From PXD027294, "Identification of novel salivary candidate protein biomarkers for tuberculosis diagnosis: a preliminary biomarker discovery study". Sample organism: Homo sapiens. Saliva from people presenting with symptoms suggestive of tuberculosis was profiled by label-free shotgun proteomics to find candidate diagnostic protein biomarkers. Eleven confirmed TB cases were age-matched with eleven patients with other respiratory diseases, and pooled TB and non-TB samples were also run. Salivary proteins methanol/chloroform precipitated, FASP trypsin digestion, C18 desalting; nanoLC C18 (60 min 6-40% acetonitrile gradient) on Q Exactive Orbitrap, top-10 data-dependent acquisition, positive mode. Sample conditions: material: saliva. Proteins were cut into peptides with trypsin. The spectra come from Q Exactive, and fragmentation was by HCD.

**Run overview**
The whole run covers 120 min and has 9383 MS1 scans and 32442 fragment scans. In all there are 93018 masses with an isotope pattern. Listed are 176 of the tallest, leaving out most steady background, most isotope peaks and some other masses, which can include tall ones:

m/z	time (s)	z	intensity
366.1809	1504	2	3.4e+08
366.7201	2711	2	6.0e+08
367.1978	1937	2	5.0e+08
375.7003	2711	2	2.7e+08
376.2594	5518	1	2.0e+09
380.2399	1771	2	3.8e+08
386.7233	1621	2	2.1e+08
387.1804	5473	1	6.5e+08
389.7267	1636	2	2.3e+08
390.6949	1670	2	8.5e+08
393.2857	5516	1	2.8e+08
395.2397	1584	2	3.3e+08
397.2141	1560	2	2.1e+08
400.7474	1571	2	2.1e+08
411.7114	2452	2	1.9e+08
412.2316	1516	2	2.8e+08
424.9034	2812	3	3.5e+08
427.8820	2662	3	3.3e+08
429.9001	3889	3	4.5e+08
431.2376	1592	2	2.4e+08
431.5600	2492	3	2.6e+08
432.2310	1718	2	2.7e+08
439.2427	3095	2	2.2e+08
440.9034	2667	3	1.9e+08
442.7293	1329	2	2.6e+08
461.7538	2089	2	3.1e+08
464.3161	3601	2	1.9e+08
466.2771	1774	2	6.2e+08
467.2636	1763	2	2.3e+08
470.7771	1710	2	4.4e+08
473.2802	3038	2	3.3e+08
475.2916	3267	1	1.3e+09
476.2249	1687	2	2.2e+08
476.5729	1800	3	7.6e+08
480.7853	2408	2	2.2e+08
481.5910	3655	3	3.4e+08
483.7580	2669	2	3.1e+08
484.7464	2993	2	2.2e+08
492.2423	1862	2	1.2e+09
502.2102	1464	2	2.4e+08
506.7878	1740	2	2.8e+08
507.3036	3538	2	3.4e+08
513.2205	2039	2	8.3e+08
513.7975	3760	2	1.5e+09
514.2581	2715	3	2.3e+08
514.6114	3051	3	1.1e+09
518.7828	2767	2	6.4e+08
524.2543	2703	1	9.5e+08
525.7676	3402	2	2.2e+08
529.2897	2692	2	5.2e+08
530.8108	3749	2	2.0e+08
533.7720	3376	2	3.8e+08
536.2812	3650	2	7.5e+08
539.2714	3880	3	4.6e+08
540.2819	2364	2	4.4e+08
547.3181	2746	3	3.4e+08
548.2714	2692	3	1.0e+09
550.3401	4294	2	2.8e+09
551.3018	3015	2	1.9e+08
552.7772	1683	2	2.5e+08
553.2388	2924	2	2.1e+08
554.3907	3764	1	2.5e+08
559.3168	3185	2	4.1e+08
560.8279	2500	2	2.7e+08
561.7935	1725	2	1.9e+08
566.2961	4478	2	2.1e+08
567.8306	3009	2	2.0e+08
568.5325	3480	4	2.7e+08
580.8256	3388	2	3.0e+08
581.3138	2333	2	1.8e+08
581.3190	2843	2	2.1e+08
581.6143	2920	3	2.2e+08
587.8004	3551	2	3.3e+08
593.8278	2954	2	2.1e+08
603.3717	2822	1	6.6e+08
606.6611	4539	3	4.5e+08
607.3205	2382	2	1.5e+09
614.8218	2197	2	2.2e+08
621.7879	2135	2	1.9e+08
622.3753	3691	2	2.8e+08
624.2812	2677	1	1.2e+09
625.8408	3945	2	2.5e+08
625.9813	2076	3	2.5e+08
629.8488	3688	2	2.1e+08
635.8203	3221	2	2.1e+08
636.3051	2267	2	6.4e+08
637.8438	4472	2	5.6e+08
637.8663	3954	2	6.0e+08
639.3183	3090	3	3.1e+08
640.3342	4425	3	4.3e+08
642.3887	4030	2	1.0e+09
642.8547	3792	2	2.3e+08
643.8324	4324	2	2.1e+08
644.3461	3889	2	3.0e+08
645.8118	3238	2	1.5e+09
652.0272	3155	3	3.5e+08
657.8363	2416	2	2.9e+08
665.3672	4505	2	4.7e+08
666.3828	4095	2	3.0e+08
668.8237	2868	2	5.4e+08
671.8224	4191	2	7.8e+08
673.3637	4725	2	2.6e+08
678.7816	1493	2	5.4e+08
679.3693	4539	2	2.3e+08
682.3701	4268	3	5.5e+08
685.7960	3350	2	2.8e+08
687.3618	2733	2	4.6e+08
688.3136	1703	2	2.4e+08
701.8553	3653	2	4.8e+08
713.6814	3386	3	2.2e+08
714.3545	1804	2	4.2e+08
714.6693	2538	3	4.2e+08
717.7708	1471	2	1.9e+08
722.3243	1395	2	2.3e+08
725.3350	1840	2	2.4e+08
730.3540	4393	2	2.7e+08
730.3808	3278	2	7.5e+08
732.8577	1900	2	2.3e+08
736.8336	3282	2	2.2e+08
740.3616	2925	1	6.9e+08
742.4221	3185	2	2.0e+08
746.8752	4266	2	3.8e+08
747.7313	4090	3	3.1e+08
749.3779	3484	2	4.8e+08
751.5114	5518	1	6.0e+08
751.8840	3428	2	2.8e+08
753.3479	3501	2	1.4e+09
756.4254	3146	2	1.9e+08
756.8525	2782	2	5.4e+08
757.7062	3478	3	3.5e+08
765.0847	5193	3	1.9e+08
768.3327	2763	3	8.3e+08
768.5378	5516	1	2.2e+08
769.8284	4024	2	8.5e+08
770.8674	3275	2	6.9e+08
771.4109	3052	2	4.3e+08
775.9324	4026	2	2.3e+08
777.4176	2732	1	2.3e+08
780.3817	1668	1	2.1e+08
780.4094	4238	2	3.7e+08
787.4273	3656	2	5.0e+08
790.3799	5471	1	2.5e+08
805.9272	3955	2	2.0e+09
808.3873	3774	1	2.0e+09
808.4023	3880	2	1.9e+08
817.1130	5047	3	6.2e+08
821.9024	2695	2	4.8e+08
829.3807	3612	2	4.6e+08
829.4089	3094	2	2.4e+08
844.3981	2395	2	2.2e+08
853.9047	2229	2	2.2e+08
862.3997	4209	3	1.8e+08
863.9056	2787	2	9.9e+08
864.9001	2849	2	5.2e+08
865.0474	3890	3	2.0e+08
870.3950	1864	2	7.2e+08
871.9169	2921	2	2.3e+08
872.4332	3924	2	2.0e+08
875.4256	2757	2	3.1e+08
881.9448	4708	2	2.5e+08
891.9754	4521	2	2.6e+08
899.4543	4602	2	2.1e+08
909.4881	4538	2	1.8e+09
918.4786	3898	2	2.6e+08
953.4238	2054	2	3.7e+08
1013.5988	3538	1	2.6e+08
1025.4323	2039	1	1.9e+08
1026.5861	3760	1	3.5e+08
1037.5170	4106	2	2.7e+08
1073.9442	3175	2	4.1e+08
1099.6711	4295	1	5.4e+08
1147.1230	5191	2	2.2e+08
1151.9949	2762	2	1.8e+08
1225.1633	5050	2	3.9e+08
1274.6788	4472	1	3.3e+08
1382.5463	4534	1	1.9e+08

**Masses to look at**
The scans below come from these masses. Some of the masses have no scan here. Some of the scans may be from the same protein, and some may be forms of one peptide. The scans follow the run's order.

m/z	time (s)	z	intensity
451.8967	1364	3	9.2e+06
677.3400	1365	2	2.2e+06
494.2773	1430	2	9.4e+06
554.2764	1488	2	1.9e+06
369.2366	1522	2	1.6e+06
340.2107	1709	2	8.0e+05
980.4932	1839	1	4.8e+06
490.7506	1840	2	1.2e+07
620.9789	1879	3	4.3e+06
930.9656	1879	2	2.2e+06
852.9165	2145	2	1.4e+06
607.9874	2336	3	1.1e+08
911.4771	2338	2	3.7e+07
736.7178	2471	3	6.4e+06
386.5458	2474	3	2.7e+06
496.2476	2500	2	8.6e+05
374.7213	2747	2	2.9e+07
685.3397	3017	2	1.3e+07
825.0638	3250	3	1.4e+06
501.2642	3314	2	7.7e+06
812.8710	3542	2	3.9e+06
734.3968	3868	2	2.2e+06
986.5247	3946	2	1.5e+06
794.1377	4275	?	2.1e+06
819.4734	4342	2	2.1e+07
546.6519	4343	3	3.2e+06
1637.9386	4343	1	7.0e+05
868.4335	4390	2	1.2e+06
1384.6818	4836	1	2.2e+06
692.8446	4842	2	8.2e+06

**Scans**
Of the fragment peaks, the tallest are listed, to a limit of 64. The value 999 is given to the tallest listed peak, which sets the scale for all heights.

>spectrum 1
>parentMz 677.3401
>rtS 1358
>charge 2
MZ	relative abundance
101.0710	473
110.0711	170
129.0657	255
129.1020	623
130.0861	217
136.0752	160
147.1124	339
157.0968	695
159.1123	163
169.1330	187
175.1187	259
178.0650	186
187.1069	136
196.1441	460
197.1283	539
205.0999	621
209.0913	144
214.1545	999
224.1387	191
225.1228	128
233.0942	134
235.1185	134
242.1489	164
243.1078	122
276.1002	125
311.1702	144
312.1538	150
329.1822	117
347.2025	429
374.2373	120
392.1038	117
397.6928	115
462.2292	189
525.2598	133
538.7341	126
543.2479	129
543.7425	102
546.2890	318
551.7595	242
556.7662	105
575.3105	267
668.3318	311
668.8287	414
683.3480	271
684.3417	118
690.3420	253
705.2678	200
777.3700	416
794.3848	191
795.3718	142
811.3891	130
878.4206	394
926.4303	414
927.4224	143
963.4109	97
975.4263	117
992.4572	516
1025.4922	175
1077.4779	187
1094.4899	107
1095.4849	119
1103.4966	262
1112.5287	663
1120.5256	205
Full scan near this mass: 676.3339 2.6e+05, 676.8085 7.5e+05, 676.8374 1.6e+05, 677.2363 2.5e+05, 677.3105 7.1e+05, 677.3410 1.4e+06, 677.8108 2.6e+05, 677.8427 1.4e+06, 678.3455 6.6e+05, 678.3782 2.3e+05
Suggested sequence: QISVDQHGDNLK (99%)
Protein: Keratin, type II cytoskeletal 4 (KRT4, P19013) (or a close relative), a common contaminant
Ion assignments:
y1: 147.1124
y3: 374.2373
y5: 546.2890
y6: 683.3480
y8: 926.4303
y9: 1025.4922
y10: 1112.5287
y10++: 556.7662
b2: 242.1489
b3: 329.1822
b10: 1094.4899
y1-H2O: 129.1020
y1-NH3: 130.0861
y7-NH3: 794.3848
y7-NH3++: 397.6928
y10-NH3: 1095.4849
b2-H2O: 224.1387
b2-NH3: 225.1228
b3-H2O: 311.1702
b3-NH3: 312.1538
b5-H2O: 525.2598
b9-NH3: 963.4109
b10-NH3: 1077.4779
b10-H2O++: 538.7341
a1: 101.0710
a2: 214.1545
prec-H2O++: 668.3318
prec-NH3++: 668.8287
internal-SV-CO: 159.1123
internal-SV: 187.1069
imm. H: 110.0711

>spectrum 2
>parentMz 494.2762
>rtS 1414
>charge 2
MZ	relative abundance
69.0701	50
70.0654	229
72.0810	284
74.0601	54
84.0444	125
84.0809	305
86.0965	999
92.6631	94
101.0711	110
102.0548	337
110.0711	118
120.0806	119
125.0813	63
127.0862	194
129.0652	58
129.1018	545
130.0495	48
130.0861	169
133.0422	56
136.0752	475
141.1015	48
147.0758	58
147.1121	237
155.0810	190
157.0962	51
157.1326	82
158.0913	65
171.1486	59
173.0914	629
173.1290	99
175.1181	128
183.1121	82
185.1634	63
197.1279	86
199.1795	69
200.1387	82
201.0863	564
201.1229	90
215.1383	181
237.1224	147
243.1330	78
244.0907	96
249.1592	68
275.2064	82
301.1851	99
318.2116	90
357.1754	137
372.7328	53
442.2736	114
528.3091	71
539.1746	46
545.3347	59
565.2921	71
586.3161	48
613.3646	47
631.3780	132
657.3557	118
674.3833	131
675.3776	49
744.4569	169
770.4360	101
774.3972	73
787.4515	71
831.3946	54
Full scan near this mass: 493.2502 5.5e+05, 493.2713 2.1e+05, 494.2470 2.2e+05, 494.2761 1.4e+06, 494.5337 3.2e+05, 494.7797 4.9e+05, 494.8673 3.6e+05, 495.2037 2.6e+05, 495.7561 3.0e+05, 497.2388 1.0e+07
Suggested sequence: AEIENIK(carb)K (55%); (carb)-AEIENIKK (30%)
Protein: Keratin, type II cytoskeletal 4 (KRT4, P19013) (or a close relative), a common contaminant
Ion assignments (top candidate):
y1: 147.1121
y2: 318.2116
y4: 545.3347
y5: 674.3833
y6: 787.4515
b2: 201.0863
y1-H2O: 129.1018
y1-NH3: 130.0861
y2-NH3: 301.1851
y4-NH3: 528.3091
y5-NH3: 657.3557
y6-NH3: 770.4360
a2: 173.0914
internal-IEN: 357.1754
imm. E-H2O: 84.0444
imm. K-NH3: 84.0809
imm. L/I: 86.0965
imm. E: 102.0548

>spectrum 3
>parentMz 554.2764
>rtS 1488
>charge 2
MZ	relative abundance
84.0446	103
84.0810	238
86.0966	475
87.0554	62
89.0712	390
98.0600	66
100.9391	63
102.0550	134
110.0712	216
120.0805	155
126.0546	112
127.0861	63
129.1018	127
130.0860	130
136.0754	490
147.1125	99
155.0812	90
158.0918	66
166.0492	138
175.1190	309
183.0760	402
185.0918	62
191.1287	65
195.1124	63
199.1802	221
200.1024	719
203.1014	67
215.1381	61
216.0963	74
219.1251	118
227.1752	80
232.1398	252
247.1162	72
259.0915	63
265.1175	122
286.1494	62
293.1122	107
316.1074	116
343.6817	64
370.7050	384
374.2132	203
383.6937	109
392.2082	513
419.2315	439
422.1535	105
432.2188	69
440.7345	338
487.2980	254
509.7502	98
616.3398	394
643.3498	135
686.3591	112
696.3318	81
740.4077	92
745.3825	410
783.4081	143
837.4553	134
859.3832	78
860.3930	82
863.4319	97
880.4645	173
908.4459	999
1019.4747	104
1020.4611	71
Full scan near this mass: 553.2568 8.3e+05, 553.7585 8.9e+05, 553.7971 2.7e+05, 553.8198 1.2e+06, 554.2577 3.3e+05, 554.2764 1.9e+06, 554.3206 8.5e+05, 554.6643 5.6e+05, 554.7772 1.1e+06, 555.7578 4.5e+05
Suggested sequence: AQYEEIAQR (99%)
Protein: Keratin, type II cytoskeletal 4 (KRT4, P19013) (or a close relative), a common contaminant
Ion assignments:
y1: 175.1190
y3: 374.2132
y4: 487.2980
y5: 616.3398
y6: 745.3825
y7: 908.4459
b2: 200.1024
y1-NH3: 158.0918
y2-NH3: 286.1494
y8-NH3: 1019.4747
y8-H2O++: 509.7502
b2-NH3: 183.0760
internal-EE: 259.0915
internal-YE-CO: 265.1175
internal-YE: 293.1122
internal-YEE: 422.1535
imm. E-H2O: 84.0446
imm. L/I: 86.0966
imm. E: 102.0550
imm. Y: 136.0754

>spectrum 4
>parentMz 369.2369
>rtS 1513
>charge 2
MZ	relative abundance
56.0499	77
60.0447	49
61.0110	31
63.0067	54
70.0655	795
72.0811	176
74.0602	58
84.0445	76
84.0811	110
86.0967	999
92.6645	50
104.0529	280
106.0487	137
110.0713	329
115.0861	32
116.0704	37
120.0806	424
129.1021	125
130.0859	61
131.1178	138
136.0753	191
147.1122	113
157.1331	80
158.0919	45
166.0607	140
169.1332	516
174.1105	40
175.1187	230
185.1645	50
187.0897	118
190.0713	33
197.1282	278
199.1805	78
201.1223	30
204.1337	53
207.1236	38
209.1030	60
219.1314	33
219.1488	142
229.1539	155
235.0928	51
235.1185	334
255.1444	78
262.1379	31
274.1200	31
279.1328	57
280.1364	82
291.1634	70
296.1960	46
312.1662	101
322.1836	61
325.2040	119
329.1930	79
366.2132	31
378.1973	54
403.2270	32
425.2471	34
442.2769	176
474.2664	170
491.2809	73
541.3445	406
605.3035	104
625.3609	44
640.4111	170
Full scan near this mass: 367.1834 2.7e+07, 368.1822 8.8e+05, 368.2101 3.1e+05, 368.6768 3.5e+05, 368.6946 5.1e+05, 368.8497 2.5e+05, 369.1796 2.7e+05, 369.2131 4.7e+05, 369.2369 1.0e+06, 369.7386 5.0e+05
Suggested sequence: PVVLGPR (98%)
Protein: Kallikrein-10 (KLK10, O43240)
Ion assignments:
y1: 175.1187
y3: 329.1930
y4: 442.2769
y5: 541.3445
y6: 640.4111
b2: 197.1282
b3: 296.1960
y1-NH3: 158.0919
y2-NH3: 255.1444
y3-NH3: 312.1662
y4-NH3: 425.2471
a2: 169.1332
imm. P: 70.0655
imm. V: 72.0811
imm. L/I: 86.0967

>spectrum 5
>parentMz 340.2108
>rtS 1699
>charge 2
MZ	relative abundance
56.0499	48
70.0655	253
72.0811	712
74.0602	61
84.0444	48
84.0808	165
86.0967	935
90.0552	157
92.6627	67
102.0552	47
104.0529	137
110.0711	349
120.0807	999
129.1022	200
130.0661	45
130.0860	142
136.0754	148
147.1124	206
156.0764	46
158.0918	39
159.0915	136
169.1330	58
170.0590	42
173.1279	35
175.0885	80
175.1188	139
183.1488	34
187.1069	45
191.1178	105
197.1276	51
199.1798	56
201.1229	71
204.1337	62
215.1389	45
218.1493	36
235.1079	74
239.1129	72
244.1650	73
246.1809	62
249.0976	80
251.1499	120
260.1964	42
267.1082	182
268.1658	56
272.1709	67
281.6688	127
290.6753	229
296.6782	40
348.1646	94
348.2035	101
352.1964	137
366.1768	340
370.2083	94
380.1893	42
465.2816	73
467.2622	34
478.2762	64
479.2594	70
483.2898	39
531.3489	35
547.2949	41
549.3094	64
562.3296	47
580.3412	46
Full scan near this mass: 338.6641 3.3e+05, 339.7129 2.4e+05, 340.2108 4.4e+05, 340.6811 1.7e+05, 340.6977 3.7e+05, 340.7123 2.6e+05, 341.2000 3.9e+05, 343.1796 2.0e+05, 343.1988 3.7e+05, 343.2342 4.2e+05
Suggested sequence: VPAPAPK (45%); something unlisted (55%)
Ion assignments:
y1: 147.1124
y2: 244.1650
y5: 483.2898
y6: 580.3412
y6++: 290.6753
b2: 197.1276
b3: 268.1658
y1-H2O: 129.1022
y1-NH3: 130.0860
a2: 169.1330
imm. P: 70.0655
imm. V: 72.0811
imm. K-NH3: 84.0808

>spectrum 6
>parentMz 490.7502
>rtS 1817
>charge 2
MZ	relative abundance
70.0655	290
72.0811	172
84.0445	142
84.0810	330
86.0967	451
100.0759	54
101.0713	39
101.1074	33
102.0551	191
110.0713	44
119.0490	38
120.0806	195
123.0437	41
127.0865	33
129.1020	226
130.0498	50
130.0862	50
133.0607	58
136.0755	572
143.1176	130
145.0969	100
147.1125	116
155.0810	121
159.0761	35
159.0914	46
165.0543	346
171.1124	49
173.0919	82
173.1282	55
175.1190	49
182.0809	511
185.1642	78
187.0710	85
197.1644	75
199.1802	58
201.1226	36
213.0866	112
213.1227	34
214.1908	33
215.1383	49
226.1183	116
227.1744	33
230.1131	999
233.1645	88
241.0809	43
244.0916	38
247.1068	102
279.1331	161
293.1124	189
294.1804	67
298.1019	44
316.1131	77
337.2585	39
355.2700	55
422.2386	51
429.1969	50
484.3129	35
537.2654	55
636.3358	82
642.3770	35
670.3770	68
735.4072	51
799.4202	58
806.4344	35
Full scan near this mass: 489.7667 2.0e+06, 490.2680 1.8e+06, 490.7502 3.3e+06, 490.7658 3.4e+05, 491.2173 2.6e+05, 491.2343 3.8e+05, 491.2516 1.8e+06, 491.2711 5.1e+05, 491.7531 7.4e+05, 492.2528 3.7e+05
Suggested sequence: KLLEGEEY (95%)
Protein: Keratin, type II cytoskeletal 4 (KRT4, P19013) (or a close relative), a common contaminant
Ion assignments:
y1: 182.0809
b3: 355.2700
b4: 484.3129
b6: 670.3770
b7: 799.4202
y2-H2O: 293.1124
b3-H2O: 337.2585
a1: 101.1074
a2: 214.1908
internal-EGE-H2O: 298.1019
internal-EGE: 316.1131
internal-LEGE: 429.1969
imm. E-H2O: 84.0445
imm. K-NH3: 84.0810
imm. L/I: 86.0967
imm. E: 102.0551
imm. Y: 136.0755

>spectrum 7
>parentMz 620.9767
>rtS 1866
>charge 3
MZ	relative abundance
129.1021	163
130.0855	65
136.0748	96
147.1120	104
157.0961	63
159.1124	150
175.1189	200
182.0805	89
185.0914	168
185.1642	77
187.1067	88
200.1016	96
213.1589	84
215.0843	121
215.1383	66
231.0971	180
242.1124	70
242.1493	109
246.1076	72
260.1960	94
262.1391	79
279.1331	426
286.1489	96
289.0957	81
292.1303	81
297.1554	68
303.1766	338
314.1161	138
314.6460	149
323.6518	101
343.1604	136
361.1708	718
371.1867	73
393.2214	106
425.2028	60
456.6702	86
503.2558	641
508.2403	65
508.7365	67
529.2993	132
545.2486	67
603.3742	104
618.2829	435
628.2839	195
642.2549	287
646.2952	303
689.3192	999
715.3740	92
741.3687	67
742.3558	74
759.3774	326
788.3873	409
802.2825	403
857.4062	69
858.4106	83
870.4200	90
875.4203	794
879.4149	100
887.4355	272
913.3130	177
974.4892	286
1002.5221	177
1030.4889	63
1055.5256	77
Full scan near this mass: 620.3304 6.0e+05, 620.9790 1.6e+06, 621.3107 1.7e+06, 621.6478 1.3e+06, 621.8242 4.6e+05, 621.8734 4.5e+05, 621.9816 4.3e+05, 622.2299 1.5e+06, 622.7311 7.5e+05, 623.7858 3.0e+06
Suggested sequence: KQC(cam)QTLQVSVADAEQR (99%)
Protein: Keratin, type II cytoskeletal 4 (KRT4, P19013) (or a close relative), a common contaminant
Ion assignments:
y1: 175.1189
y2: 303.1766
y4: 503.2558
y5: 618.2829
y6: 689.3192
y7: 788.3873
y8: 875.4203
y9: 974.4892
b4: 545.2486
b5: 646.2952
b5++: 323.6518
b6: 759.3774
b7: 887.4355
y2-NH3: 286.1489
y8-H2O: 857.4062
b5-H2O: 628.2839
b5-H2O++: 314.6460
b6-H2O: 741.3687
b6-NH3: 742.3558
b6-H2O++: 371.1867
b9-H2O: 1055.5256
internal-VS-CO: 159.1124
internal-VS: 187.1067
internal-TL: 215.1383
internal-LQ: 242.1493
internal-QC(cam): 289.0957

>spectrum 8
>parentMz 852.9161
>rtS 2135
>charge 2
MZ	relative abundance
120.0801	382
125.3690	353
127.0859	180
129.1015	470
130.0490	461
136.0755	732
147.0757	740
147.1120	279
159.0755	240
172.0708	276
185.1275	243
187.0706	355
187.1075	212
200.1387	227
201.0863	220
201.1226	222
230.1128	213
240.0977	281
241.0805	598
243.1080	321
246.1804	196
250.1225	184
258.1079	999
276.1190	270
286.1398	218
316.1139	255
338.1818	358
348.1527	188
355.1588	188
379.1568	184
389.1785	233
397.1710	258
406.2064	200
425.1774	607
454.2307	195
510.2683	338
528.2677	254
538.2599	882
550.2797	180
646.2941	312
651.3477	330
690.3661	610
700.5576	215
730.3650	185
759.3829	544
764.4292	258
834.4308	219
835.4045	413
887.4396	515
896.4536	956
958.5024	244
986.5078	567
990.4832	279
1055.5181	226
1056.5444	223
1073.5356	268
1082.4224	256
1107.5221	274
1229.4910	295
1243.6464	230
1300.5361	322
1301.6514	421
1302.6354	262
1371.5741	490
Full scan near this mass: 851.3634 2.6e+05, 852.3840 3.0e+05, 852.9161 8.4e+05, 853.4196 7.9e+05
Relative to scan 7, the neutral mass is about 156.09 Da lighter. The peaks in common include scan 7's b5, b6 and b7.
Suggested sequence: KQC(cam)QTLQVSVADAEQ (99%)
Protein: Keratin, type II cytoskeletal 4 (KRT4, P19013) (or a close relative), a common contaminant
Ion assignments:
y1: 147.0757
y2: 276.1190
b5: 646.2941
b6: 759.3829
b7: 887.4396
b8: 986.5078
b9: 1073.5356
b11: 1243.6464
y1-NH3: 130.0490
y2-H2O: 258.1079
b9-H2O: 1055.5181
b9-H2O++: 528.2677
internal-VAD: 286.1398
internal-DAE: 316.1139

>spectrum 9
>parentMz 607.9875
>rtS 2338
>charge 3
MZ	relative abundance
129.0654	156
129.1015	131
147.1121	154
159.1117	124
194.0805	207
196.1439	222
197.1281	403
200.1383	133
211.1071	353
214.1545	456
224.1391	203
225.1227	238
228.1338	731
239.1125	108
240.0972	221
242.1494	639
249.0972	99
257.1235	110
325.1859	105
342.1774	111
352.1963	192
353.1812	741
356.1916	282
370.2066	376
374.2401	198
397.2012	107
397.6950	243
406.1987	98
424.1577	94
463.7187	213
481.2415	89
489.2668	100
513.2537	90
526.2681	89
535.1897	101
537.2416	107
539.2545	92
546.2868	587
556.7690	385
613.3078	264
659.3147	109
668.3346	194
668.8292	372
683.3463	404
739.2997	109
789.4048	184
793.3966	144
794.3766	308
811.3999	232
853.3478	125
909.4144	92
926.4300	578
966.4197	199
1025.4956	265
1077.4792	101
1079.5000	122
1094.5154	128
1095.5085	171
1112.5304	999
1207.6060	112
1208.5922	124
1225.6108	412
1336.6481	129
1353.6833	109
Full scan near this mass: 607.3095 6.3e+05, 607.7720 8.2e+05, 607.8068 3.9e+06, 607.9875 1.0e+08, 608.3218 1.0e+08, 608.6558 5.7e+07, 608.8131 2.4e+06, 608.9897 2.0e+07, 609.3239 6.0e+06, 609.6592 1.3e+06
Relative to scan 1, the neutral mass is about 468.28 Da heavier. The peaks in common include that scan's y1, y3, y5, y6, y8, y9, y10 and y10++.
Suggested sequence: VQQLQISVDQHGDNLK (99%)
Protein: Keratin, type II cytoskeletal 4 (KRT4, P19013) (or a close relative), a common contaminant
Ion assignments:
y1: 147.1121
y3: 374.2401
y4: 489.2668
y5: 546.2868
y6: 683.3463
y6++: 342.1774
y7: 811.3999
y8: 926.4300
y8++: 463.7187
y9: 1025.4956
y9++: 513.2537
y10: 1112.5304
y10++: 556.7690
y11: 1225.6108
y11++: 613.3078
y12: 1353.6833
b2: 228.1338
b3: 356.1916
y1-H2O: 129.1015
y7-H2O: 793.3966
y7-NH3: 794.3766
y7-H2O++: 397.2012
y7-NH3++: 397.6950
y8-NH3: 909.4144
y10-H2O: 1094.5154
y10-NH3: 1095.5085
y11-H2O: 1207.6060
y11-NH3: 1208.5922
y12-NH3: 1336.6481
y12-H2O++: 668.3346
y12-NH3++: 668.8292
y14-NH3++: 789.4048
b2-NH3: 211.1071
a2: 200.1383
internal-QL-CO: 214.1545
internal-QL: 242.1494
internal-QQ: 257.1235
internal-QQL: 370.2066
internal-HGDN: 424.1577

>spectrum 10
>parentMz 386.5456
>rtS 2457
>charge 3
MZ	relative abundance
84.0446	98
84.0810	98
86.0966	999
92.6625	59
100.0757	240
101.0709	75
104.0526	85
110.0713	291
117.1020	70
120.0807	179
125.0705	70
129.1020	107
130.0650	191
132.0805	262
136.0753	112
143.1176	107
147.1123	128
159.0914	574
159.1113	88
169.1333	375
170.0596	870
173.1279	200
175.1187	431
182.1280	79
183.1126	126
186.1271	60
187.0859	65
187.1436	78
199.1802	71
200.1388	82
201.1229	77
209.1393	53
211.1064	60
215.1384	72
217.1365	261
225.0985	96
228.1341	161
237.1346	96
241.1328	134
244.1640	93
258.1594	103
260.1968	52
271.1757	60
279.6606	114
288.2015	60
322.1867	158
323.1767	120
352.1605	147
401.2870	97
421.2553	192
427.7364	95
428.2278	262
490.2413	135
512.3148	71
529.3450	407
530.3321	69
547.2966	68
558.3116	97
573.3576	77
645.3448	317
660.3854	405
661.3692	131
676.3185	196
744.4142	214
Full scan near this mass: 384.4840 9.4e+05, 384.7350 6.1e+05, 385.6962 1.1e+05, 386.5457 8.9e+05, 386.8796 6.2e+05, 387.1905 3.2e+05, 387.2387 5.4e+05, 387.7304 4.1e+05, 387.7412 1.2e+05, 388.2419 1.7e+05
Suggested sequence: WVQVSHVFR (99%)
Protein: F-box only protein 50 (NCCRP1, Q6ZVX7)
Ion assignments:
y1: 175.1187
y2: 322.1867
y3: 421.2553
y4: 558.3116
y4++: 279.6606
y5: 645.3448
y5++: 323.1767
y6: 744.4142
y7-H2O++: 427.7364
y7-NH3++: 428.2278
a2: 258.1594
imm. Q-NH3: 84.0446
imm. Q: 101.0709
imm. H: 110.0713
imm. F: 120.0807
imm. W: 159.0914

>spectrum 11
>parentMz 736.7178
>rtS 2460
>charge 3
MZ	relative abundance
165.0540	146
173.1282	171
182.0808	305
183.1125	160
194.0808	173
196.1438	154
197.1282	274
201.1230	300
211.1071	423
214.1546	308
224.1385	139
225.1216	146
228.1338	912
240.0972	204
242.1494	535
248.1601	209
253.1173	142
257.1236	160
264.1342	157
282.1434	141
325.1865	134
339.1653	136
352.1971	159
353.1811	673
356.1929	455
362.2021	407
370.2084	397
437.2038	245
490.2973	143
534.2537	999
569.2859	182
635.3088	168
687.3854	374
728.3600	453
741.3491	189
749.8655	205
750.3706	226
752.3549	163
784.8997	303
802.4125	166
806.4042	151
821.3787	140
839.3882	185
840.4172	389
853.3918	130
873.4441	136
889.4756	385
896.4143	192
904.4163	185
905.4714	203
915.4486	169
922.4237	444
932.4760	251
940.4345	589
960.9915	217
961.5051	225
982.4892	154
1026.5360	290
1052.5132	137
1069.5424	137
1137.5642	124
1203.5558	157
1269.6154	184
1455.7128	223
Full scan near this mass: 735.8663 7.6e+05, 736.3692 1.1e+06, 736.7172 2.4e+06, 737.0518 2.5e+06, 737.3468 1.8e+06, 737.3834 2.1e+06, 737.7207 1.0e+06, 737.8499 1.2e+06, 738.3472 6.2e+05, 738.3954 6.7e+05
Suggested sequence: unidentified

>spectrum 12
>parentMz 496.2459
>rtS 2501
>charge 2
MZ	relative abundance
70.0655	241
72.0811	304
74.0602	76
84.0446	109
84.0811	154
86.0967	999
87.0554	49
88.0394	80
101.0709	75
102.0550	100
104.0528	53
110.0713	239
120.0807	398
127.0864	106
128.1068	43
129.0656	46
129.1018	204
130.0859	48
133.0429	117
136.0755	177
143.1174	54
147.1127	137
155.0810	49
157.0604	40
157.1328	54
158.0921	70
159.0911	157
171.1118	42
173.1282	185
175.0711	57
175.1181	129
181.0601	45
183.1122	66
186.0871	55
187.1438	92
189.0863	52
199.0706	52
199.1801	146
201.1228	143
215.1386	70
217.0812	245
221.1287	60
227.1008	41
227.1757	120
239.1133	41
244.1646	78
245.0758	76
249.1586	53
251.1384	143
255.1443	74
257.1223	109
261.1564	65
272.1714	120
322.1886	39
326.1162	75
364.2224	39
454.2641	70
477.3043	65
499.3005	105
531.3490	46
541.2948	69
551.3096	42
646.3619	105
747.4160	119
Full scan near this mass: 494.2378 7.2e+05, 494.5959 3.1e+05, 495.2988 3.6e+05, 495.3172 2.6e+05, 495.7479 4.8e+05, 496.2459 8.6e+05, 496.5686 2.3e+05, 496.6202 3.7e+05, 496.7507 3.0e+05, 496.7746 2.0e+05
Suggested sequence: DETFNLPR (98%)
Protein: Guanylate-binding protein 1 (GBP1, P32455)
Ion assignments:
y1: 175.1181
y2: 272.1714
y4: 499.3005
y5: 646.3619
y6: 747.4160
b2: 245.0758
y1-NH3: 158.0921
y2-NH3: 255.1443
a1: 88.0394
a2: 217.0812
imm. P: 70.0655
imm. T: 74.0602
imm. E-H2O: 84.0446
imm. L/I: 86.0967
imm. N: 87.0554
imm. E: 102.0550
imm. F: 120.0807

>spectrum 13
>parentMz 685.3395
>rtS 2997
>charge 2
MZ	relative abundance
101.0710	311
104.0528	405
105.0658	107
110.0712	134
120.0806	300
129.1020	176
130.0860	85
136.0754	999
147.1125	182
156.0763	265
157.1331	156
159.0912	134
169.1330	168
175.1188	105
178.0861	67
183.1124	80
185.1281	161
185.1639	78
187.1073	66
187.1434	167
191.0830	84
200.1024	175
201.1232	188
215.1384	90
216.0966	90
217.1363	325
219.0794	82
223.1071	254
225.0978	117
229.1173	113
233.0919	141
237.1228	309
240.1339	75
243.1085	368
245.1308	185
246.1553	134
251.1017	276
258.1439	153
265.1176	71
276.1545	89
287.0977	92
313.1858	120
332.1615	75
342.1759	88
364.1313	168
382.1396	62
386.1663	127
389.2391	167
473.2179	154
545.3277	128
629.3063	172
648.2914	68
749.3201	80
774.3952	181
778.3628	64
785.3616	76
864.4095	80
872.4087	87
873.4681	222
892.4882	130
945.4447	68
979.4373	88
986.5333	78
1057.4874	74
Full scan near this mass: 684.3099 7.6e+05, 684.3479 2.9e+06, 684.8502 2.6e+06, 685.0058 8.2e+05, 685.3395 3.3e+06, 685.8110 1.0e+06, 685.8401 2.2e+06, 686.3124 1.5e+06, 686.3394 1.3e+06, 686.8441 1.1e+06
Suggested sequence: LAQANGWGVMVSH (99%)
Protein: Alpha-enolase (ENO1, P06733)
Ion assignments:
y1: 156.0763
y2: 243.1085
y3: 342.1759
y4: 473.2179
y6: 629.3063
y8: 872.4087
y10: 1057.4874
b2: 185.1281
b3: 313.1858
y2-H2O: 225.0978
a2: 157.1331
imm. Q: 101.0710
imm. M: 104.0528
imm. H: 110.0712
imm. W: 159.0912

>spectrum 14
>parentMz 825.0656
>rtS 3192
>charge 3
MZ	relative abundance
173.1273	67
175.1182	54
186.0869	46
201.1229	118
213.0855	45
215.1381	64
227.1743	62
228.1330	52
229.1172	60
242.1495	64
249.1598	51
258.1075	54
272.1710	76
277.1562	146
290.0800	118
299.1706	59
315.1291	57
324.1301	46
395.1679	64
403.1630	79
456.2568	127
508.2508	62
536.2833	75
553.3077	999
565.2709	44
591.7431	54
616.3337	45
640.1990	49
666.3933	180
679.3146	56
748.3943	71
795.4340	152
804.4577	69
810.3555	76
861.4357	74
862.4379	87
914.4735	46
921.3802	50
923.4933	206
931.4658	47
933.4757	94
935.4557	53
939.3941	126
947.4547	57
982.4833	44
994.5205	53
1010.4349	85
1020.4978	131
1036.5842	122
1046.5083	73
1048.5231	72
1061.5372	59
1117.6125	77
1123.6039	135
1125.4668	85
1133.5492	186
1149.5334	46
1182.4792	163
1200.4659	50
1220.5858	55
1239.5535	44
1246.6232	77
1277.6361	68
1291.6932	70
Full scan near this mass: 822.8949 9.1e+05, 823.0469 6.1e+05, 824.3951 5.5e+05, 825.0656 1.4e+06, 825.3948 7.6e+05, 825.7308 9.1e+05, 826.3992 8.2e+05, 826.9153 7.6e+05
Suggested sequence: EGHALGGGMEADGPASLQELPPSPR (99%)
Protein: F-box only protein 50 (NCCRP1, Q6ZVX7)
Ion assignments:
y1: 175.1182
y2: 272.1710
y4: 456.2568
y5: 553.3077
y5++: 277.1562
y6: 666.3933
y7: 795.4340
y8: 923.4933
y9: 1036.5842
y10: 1123.6039
y12: 1291.6932
b3: 324.1301
b4: 395.1679
b5: 508.2508
b6: 565.2709
b8: 679.3146
b9: 810.3555
b10: 939.3941
b11: 1010.4349
b12: 1125.4668
b13: 1182.4792
b13++: 591.7431
y5-NH3: 536.2833
b10-H2O: 921.3802
internal-SL-CO: 173.1273
internal-SL: 201.1229
internal-LGG: 228.1330
internal-LQ: 242.1495
internal-QE: 258.1075
internal-ALGG: 299.1706

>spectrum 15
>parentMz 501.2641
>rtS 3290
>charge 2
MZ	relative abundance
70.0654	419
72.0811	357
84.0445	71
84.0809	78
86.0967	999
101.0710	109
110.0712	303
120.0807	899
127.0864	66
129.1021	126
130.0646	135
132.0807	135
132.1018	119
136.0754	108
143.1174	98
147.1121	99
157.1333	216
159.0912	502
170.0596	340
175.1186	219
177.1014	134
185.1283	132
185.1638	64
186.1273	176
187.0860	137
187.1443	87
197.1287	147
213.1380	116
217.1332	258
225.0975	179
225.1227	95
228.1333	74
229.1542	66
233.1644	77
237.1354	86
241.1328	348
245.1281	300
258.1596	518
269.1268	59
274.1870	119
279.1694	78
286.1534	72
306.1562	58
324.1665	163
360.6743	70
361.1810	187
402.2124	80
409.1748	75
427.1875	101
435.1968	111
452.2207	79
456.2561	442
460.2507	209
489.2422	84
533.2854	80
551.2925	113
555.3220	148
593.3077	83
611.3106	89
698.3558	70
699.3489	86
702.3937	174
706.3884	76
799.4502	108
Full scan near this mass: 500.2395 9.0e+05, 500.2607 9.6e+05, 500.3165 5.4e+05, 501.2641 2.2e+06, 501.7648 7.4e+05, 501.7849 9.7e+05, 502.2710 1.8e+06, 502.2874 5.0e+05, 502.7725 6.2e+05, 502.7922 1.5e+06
Suggested sequence: WVQVSHVF (30%); something unlisted (70%)
Protein: F-box only protein 50 (NCCRP1, Q6ZVX7), if the peptide is right
Ion assignments:
y3: 402.2124
y4: 489.2422
y4++: 245.1281
b2: 286.1534
y6-H2O: 698.3558
y6-NH3: 699.3489
b6-NH3++: 360.6743
a2: 258.1596
internal-VSH-H2O: 306.1562
internal-VSH: 324.1665
imm. V: 72.0811
imm. Q-NH3: 84.0445
imm. Q: 101.0710
imm. H: 110.0712
imm. F: 120.0807
imm. W: 159.0912

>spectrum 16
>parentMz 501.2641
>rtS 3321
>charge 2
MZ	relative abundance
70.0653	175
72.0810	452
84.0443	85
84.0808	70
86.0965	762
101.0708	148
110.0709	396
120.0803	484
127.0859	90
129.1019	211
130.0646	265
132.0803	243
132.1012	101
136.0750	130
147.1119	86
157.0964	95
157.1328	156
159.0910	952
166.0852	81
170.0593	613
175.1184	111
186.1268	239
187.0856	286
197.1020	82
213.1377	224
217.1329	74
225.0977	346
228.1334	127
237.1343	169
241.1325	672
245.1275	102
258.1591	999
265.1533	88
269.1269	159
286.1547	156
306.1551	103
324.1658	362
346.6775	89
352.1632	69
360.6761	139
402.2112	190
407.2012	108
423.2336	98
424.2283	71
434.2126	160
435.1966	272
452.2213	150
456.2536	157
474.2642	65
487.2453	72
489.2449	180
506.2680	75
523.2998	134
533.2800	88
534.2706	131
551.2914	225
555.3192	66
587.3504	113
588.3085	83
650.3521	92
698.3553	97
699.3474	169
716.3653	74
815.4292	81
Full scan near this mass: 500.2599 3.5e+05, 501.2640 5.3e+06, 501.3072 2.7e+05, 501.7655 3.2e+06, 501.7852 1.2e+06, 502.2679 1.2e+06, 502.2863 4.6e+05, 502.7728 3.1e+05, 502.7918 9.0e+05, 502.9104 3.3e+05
Compared with scan 10, the neutral mass is about 156.10 Da lighter. Shifted by that mass, divided by the ion's charge: that scan's y2 to 166.0852 (y1 here), y3 to 265.1533 (y2 here), y4 to 402.2112 (y3 here), y5 to 489.2449 (y4 here), y5++ to 245.1275 (y4++ here).
Suggested sequence: WVQVSHVF (98%)
Protein: F-box only protein 50 (NCCRP1, Q6ZVX7)
Ion assignments:
y1: 166.0852
y2: 265.1533
y3: 402.2112
y4: 489.2449
y4++: 245.1275
y5: 588.3085
y6: 716.3653
y7: 815.4292
b2: 286.1547
y6-H2O: 698.3553
y6-NH3: 699.3474
b6-NH3++: 360.6761
a2: 258.1591
internal-VSH-H2O: 306.1551
internal-VSH: 324.1658
internal-VSHV: 423.2336
internal-QVSH: 452.2213
imm. V: 72.0810
imm. Q-NH3: 84.0443
imm. Q: 101.0708
imm. H: 110.0709
imm. F: 120.0803
imm. W: 159.0910

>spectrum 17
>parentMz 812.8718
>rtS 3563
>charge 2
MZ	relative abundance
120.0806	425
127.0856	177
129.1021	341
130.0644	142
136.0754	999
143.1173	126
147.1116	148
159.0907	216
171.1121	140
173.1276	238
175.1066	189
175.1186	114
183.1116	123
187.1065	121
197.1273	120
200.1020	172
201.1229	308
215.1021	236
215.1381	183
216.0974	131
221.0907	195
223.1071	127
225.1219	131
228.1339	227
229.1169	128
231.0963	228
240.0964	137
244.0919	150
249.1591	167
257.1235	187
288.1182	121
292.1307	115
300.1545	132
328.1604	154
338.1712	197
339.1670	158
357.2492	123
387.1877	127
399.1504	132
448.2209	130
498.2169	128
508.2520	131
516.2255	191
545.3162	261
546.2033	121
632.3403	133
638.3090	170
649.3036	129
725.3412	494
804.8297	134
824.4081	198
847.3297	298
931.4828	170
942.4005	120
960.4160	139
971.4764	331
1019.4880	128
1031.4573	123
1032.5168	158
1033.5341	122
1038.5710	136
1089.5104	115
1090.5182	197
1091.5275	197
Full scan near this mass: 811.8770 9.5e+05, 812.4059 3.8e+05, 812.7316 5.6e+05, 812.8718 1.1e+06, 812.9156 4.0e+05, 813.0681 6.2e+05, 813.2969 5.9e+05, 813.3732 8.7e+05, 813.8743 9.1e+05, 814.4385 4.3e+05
Suggested sequence: VDATEESDLAQQYGV (99%)
Protein: Protein disulfide-isomerase (P4HB, P07237)
Ion assignments:
y2: 175.1066
y3: 338.1712
b2: 215.1021
b4: 387.1877
b5: 516.2255
b8: 847.3297
b9: 960.4160
b10: 1031.4573
y4-H2O: 448.2209
b5-H2O: 498.2169
b9-H2O: 942.4005
a2: 187.1065
internal-DAT: 288.1182
internal-DLA: 300.1545
internal-AQQ: 328.1604
imm. Y: 136.0754

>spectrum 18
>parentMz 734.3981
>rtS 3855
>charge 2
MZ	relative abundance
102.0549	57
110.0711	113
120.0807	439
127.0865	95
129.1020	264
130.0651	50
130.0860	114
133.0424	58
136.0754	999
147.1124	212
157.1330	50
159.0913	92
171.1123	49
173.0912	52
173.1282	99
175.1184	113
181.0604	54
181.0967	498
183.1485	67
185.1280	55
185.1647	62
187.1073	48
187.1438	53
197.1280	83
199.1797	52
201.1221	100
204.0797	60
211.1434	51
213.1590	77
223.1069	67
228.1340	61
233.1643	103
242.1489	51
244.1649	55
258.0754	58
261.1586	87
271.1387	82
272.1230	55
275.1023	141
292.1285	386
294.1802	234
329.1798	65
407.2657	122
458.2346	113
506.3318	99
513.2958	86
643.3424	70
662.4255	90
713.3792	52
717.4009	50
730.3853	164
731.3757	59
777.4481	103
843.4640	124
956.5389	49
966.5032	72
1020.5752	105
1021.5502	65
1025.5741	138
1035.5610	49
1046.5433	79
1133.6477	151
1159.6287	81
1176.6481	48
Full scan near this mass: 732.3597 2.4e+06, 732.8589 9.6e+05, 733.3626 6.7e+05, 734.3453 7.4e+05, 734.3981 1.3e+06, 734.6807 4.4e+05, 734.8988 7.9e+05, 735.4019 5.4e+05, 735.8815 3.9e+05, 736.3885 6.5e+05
Suggested sequence: YQLDK(carb)DGVVLFK (90%)
Protein: Protein disulfide-isomerase (P4HB, P07237)
Ion assignments:
y1: 147.1124
y2: 294.1802
y3: 407.2657
y4: 506.3318
y6: 662.4255
y7: 777.4481
y10: 1176.6481
b2: 292.1285
y1-H2O: 129.1020
y1-NH3: 130.0860
y9-NH3: 1046.5433
y10-NH3: 1159.6287
b2-NH3: 275.1023
internal-VL-CO: 185.1647
internal-VL: 213.1590
internal-LF-CO: 233.1643
internal-QL: 242.1489
internal-LF: 261.1586
internal-DGV: 272.1230
imm. F: 120.0807
imm. Y: 136.0754

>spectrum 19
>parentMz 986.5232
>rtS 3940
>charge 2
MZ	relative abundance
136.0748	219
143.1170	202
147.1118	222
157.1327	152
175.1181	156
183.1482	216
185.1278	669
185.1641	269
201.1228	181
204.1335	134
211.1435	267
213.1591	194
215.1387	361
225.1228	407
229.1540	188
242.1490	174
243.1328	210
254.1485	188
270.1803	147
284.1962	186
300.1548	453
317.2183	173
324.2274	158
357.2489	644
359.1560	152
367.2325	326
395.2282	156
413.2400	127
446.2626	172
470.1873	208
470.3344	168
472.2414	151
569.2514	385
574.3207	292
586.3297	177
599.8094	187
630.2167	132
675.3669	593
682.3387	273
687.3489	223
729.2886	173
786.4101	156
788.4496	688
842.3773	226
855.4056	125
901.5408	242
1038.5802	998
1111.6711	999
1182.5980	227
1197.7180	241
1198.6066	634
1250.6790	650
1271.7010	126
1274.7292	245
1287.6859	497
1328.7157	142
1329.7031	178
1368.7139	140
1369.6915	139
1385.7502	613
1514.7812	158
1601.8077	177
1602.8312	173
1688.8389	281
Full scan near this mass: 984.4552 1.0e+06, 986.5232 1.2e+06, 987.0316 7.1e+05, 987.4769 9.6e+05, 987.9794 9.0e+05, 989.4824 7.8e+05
Suggested sequence: IAVSSEGGC(cam)PLILTQELGK (99%)
Protein: Interleukin-36 alpha (IL36A, Q9UHA7)
Ion assignments:
y1: 147.1118
y2: 204.1335
y3: 317.2183
y4: 446.2626
y5: 574.3207
y6: 675.3669
y7: 788.4496
y8: 901.5408
y10: 1111.6711
y11: 1271.7010
y12: 1328.7157
y13: 1385.7502
y14: 1514.7812
y15: 1601.8077
y16: 1688.8389
b2: 185.1278
b3: 284.1962
y13-NH3: 1368.7139
a2: 157.1327
internal-ELG: 300.1548
internal-PLI: 324.2274
internal-TQE: 359.1560
internal-LTQE: 472.2414

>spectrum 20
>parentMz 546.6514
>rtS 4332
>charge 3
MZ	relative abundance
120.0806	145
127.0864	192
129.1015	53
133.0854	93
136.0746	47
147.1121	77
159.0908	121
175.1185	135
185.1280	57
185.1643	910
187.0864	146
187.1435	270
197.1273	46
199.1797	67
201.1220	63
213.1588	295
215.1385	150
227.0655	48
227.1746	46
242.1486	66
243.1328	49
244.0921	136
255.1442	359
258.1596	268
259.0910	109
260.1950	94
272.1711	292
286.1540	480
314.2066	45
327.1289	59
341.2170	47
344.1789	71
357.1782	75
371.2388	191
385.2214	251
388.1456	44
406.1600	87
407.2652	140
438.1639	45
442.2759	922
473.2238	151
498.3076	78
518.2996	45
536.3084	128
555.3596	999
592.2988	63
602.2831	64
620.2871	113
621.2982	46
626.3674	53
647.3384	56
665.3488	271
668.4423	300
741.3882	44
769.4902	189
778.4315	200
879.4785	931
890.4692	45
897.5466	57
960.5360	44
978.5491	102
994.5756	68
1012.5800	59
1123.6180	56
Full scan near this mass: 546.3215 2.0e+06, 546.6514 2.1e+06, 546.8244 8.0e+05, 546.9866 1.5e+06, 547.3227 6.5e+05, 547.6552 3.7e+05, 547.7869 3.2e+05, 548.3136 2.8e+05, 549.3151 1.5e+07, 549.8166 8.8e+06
Suggested sequence: VWVLQDQTLIAVPR (99%)
Protein: Interleukin-36 alpha (IL36A, Q9UHA7)
Ion assignments:
y1: 175.1185
y2: 272.1711
y3: 371.2388
y4: 442.2759
y5: 555.3596
y6: 668.4423
y7: 769.4902
y8: 897.5466
y9: 1012.5800
b2: 286.1540
b3: 385.2214
b4: 498.3076
b5: 626.3674
b6: 741.3882
y2-NH3: 255.1442
a2: 258.1596
internal-IA: 185.1280
internal-TL-CO: 187.1435
internal-VP: 197.1273
internal-LI-CO: 199.1797
internal-TL: 215.1385
internal-LI: 227.1746
internal-LQ: 242.1486
internal-QD: 244.0921
internal-VLQ: 341.2170
internal-LQD: 357.1782
imm. W: 159.0908
Likely also present: LVTLEEFLK (2+), giving y1 147.1121, b2 213.1588, y2 260.1950, b3 314.2066, y3 407.2652, y4 536.3084, y5 665.3488, y6 778.4315, y7 879.4785, y8 978.5491

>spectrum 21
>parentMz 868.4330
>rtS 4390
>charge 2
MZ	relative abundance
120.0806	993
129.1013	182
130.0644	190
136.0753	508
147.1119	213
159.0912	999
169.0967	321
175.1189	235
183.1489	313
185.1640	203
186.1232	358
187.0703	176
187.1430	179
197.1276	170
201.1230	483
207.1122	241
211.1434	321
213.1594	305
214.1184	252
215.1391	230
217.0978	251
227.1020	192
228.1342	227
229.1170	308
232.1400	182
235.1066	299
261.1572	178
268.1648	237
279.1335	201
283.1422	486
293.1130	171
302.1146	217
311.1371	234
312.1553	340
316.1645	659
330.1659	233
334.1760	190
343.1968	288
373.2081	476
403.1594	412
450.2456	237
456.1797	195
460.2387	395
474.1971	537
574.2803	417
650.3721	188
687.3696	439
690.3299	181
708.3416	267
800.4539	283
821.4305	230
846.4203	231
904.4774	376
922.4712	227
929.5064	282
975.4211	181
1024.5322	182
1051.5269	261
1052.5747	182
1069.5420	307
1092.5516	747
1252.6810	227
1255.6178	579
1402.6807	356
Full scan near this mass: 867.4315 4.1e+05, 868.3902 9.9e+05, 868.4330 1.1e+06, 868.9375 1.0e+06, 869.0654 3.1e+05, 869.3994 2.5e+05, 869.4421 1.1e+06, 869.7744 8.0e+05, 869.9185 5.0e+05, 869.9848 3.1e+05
Suggested sequence: FSVFYYEILNSPEK (99%)
Protein: 14-3-3 protein zeta/delta (YWHAZ, P63104) (or a close relative)
Ion assignments:
y1: 147.1119
y3: 373.2081
y4: 460.2387
y5: 574.2803
y6: 687.3696
y7: 800.4539
y8: 929.5064
y9: 1092.5516
y10: 1255.6178
y11: 1402.6807
b2: 235.1066
b3: 334.1760
y1-H2O: 129.1013
b2-H2O: 217.0978
b3-H2O: 316.1645
a2: 207.1122
imm. F: 120.0806
imm. Y: 136.0753

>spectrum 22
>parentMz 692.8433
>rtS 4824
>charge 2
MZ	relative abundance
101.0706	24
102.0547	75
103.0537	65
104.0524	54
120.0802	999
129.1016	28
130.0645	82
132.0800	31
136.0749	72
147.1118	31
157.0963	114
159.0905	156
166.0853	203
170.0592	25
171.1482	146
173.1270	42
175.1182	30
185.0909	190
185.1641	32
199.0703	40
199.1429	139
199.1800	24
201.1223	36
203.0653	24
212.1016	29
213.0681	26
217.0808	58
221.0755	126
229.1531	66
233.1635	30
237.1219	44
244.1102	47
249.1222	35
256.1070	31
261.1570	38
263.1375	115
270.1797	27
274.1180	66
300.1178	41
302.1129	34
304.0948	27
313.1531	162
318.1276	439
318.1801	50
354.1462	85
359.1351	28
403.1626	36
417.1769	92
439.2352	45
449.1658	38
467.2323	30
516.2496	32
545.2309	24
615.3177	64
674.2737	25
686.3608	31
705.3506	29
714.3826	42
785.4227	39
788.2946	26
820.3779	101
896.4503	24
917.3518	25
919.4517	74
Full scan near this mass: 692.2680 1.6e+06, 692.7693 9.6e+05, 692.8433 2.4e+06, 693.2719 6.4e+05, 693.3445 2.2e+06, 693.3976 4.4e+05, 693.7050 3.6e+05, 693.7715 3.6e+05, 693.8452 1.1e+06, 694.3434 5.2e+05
Suggested sequence: VVIGMDVAASEFF (99%)
Protein: Alpha-enolase (ENO1, P06733)
Ion assignments:
y1: 166.0853
y2: 313.1531
b2: 199.1429
b6: 615.3177
b7: 714.3826
b8: 785.4227
a2: 171.1482
internal-VIG: 270.1797
internal-GMD: 304.0948
internal-GMDV: 403.1626
internal-IGMD: 417.1769
imm. E: 102.0547
imm. M: 104.0524
imm. F: 120.0802

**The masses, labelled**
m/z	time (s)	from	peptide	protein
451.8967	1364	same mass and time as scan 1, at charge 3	QISVDQHGDNLK	KRT4 (or a close relative), a contaminant
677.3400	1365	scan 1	QISVDQHGDNLK	KRT4 (or a close relative), a contaminant
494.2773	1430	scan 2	AEIENIK(carb)K (site uncertain)	KRT4 (or a close relative), a contaminant
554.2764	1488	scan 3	AQYEEIAQR	KRT4 (or a close relative), a contaminant
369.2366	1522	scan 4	PVVLGPR	KLK10
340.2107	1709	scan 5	VPAPAPK (only a guess)	-
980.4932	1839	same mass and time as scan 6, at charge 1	KLLEGEEY	KRT4 (or a close relative), a contaminant
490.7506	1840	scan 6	KLLEGEEY	KRT4 (or a close relative), a contaminant
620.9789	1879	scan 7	KQC(cam)QTLQVSVADAEQR	KRT4 (or a close relative), a contaminant
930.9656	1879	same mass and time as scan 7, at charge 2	KQC(cam)QTLQVSVADAEQR	KRT4 (or a close relative), a contaminant
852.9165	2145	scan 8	KQC(cam)QTLQVSVADAEQ	KRT4 (or a close relative), a contaminant
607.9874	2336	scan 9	VQQLQISVDQHGDNLK	KRT4 (or a close relative), a contaminant
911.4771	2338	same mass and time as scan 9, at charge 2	VQQLQISVDQHGDNLK	KRT4 (or a close relative), a contaminant
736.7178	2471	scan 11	unknown	-
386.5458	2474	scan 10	WVQVSHVFR	NCCRP1
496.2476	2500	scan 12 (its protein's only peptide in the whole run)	DETFNLPR	GBP1 (rests on one peptide)
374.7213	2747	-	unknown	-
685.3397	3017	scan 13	LAQANGWGVMVSH	ENO1
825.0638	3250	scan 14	EGHALGGGMEADGPASLQELPPSPR	NCCRP1
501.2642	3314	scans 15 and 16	WVQVSHVF	NCCRP1
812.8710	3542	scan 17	VDATEESDLAQQYGV	P4HB
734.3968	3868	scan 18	YQLDK(carb)DGVVLFK	P4HB
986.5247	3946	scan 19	IAVSSEGGC(cam)PLILTQELGK	IL36A
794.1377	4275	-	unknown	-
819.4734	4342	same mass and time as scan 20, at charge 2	VWVLQDQTLIAVPR	IL36A
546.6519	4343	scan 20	VWVLQDQTLIAVPR	IL36A
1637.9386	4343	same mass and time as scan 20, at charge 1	VWVLQDQTLIAVPR	IL36A
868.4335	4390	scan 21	FSVFYYEILNSPEK	YWHAZ (or a close relative)
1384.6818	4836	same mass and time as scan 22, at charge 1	VVIGMDVAASEFF	ENO1
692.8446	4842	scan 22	VVIGMDVAASEFF	ENO1

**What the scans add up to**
- Scans 1, 2, 3, 6, 7, 8 and 9: 7 peptides of Keratin, type II cytoskeletal 4 (KRT4, P19013), a common contaminant. These scans cover residues 313-321, 334-349, 367-389 and 441-448 of its 520 residues. 2 of the peptides could also come from a close relative.
- Scans 10, 14 and 16: 3 peptides of F-box only protein 50 (NCCRP1, Q6ZVX7). These scans cover residues 6-30 and 227-235 of its 275 residues. Scan 15 may belong here too.
- Scans 13 and 22: 2 peptides of Alpha-enolase (ENO1, P06733). These scans cover residues 240-252 and 359-371 of its 434 residues.
- Scans 17 and 18: 2 peptides of Protein disulfide-isomerase (P4HB, P07237). These scans cover residues 82-96 and 196-207 of its 508 residues.
- Scans 19 and 20: 2 peptides of Interleukin-36 alpha (IL36A, Q9UHA7). These scans cover residues 22-35 and 128-146 of its 158 residues.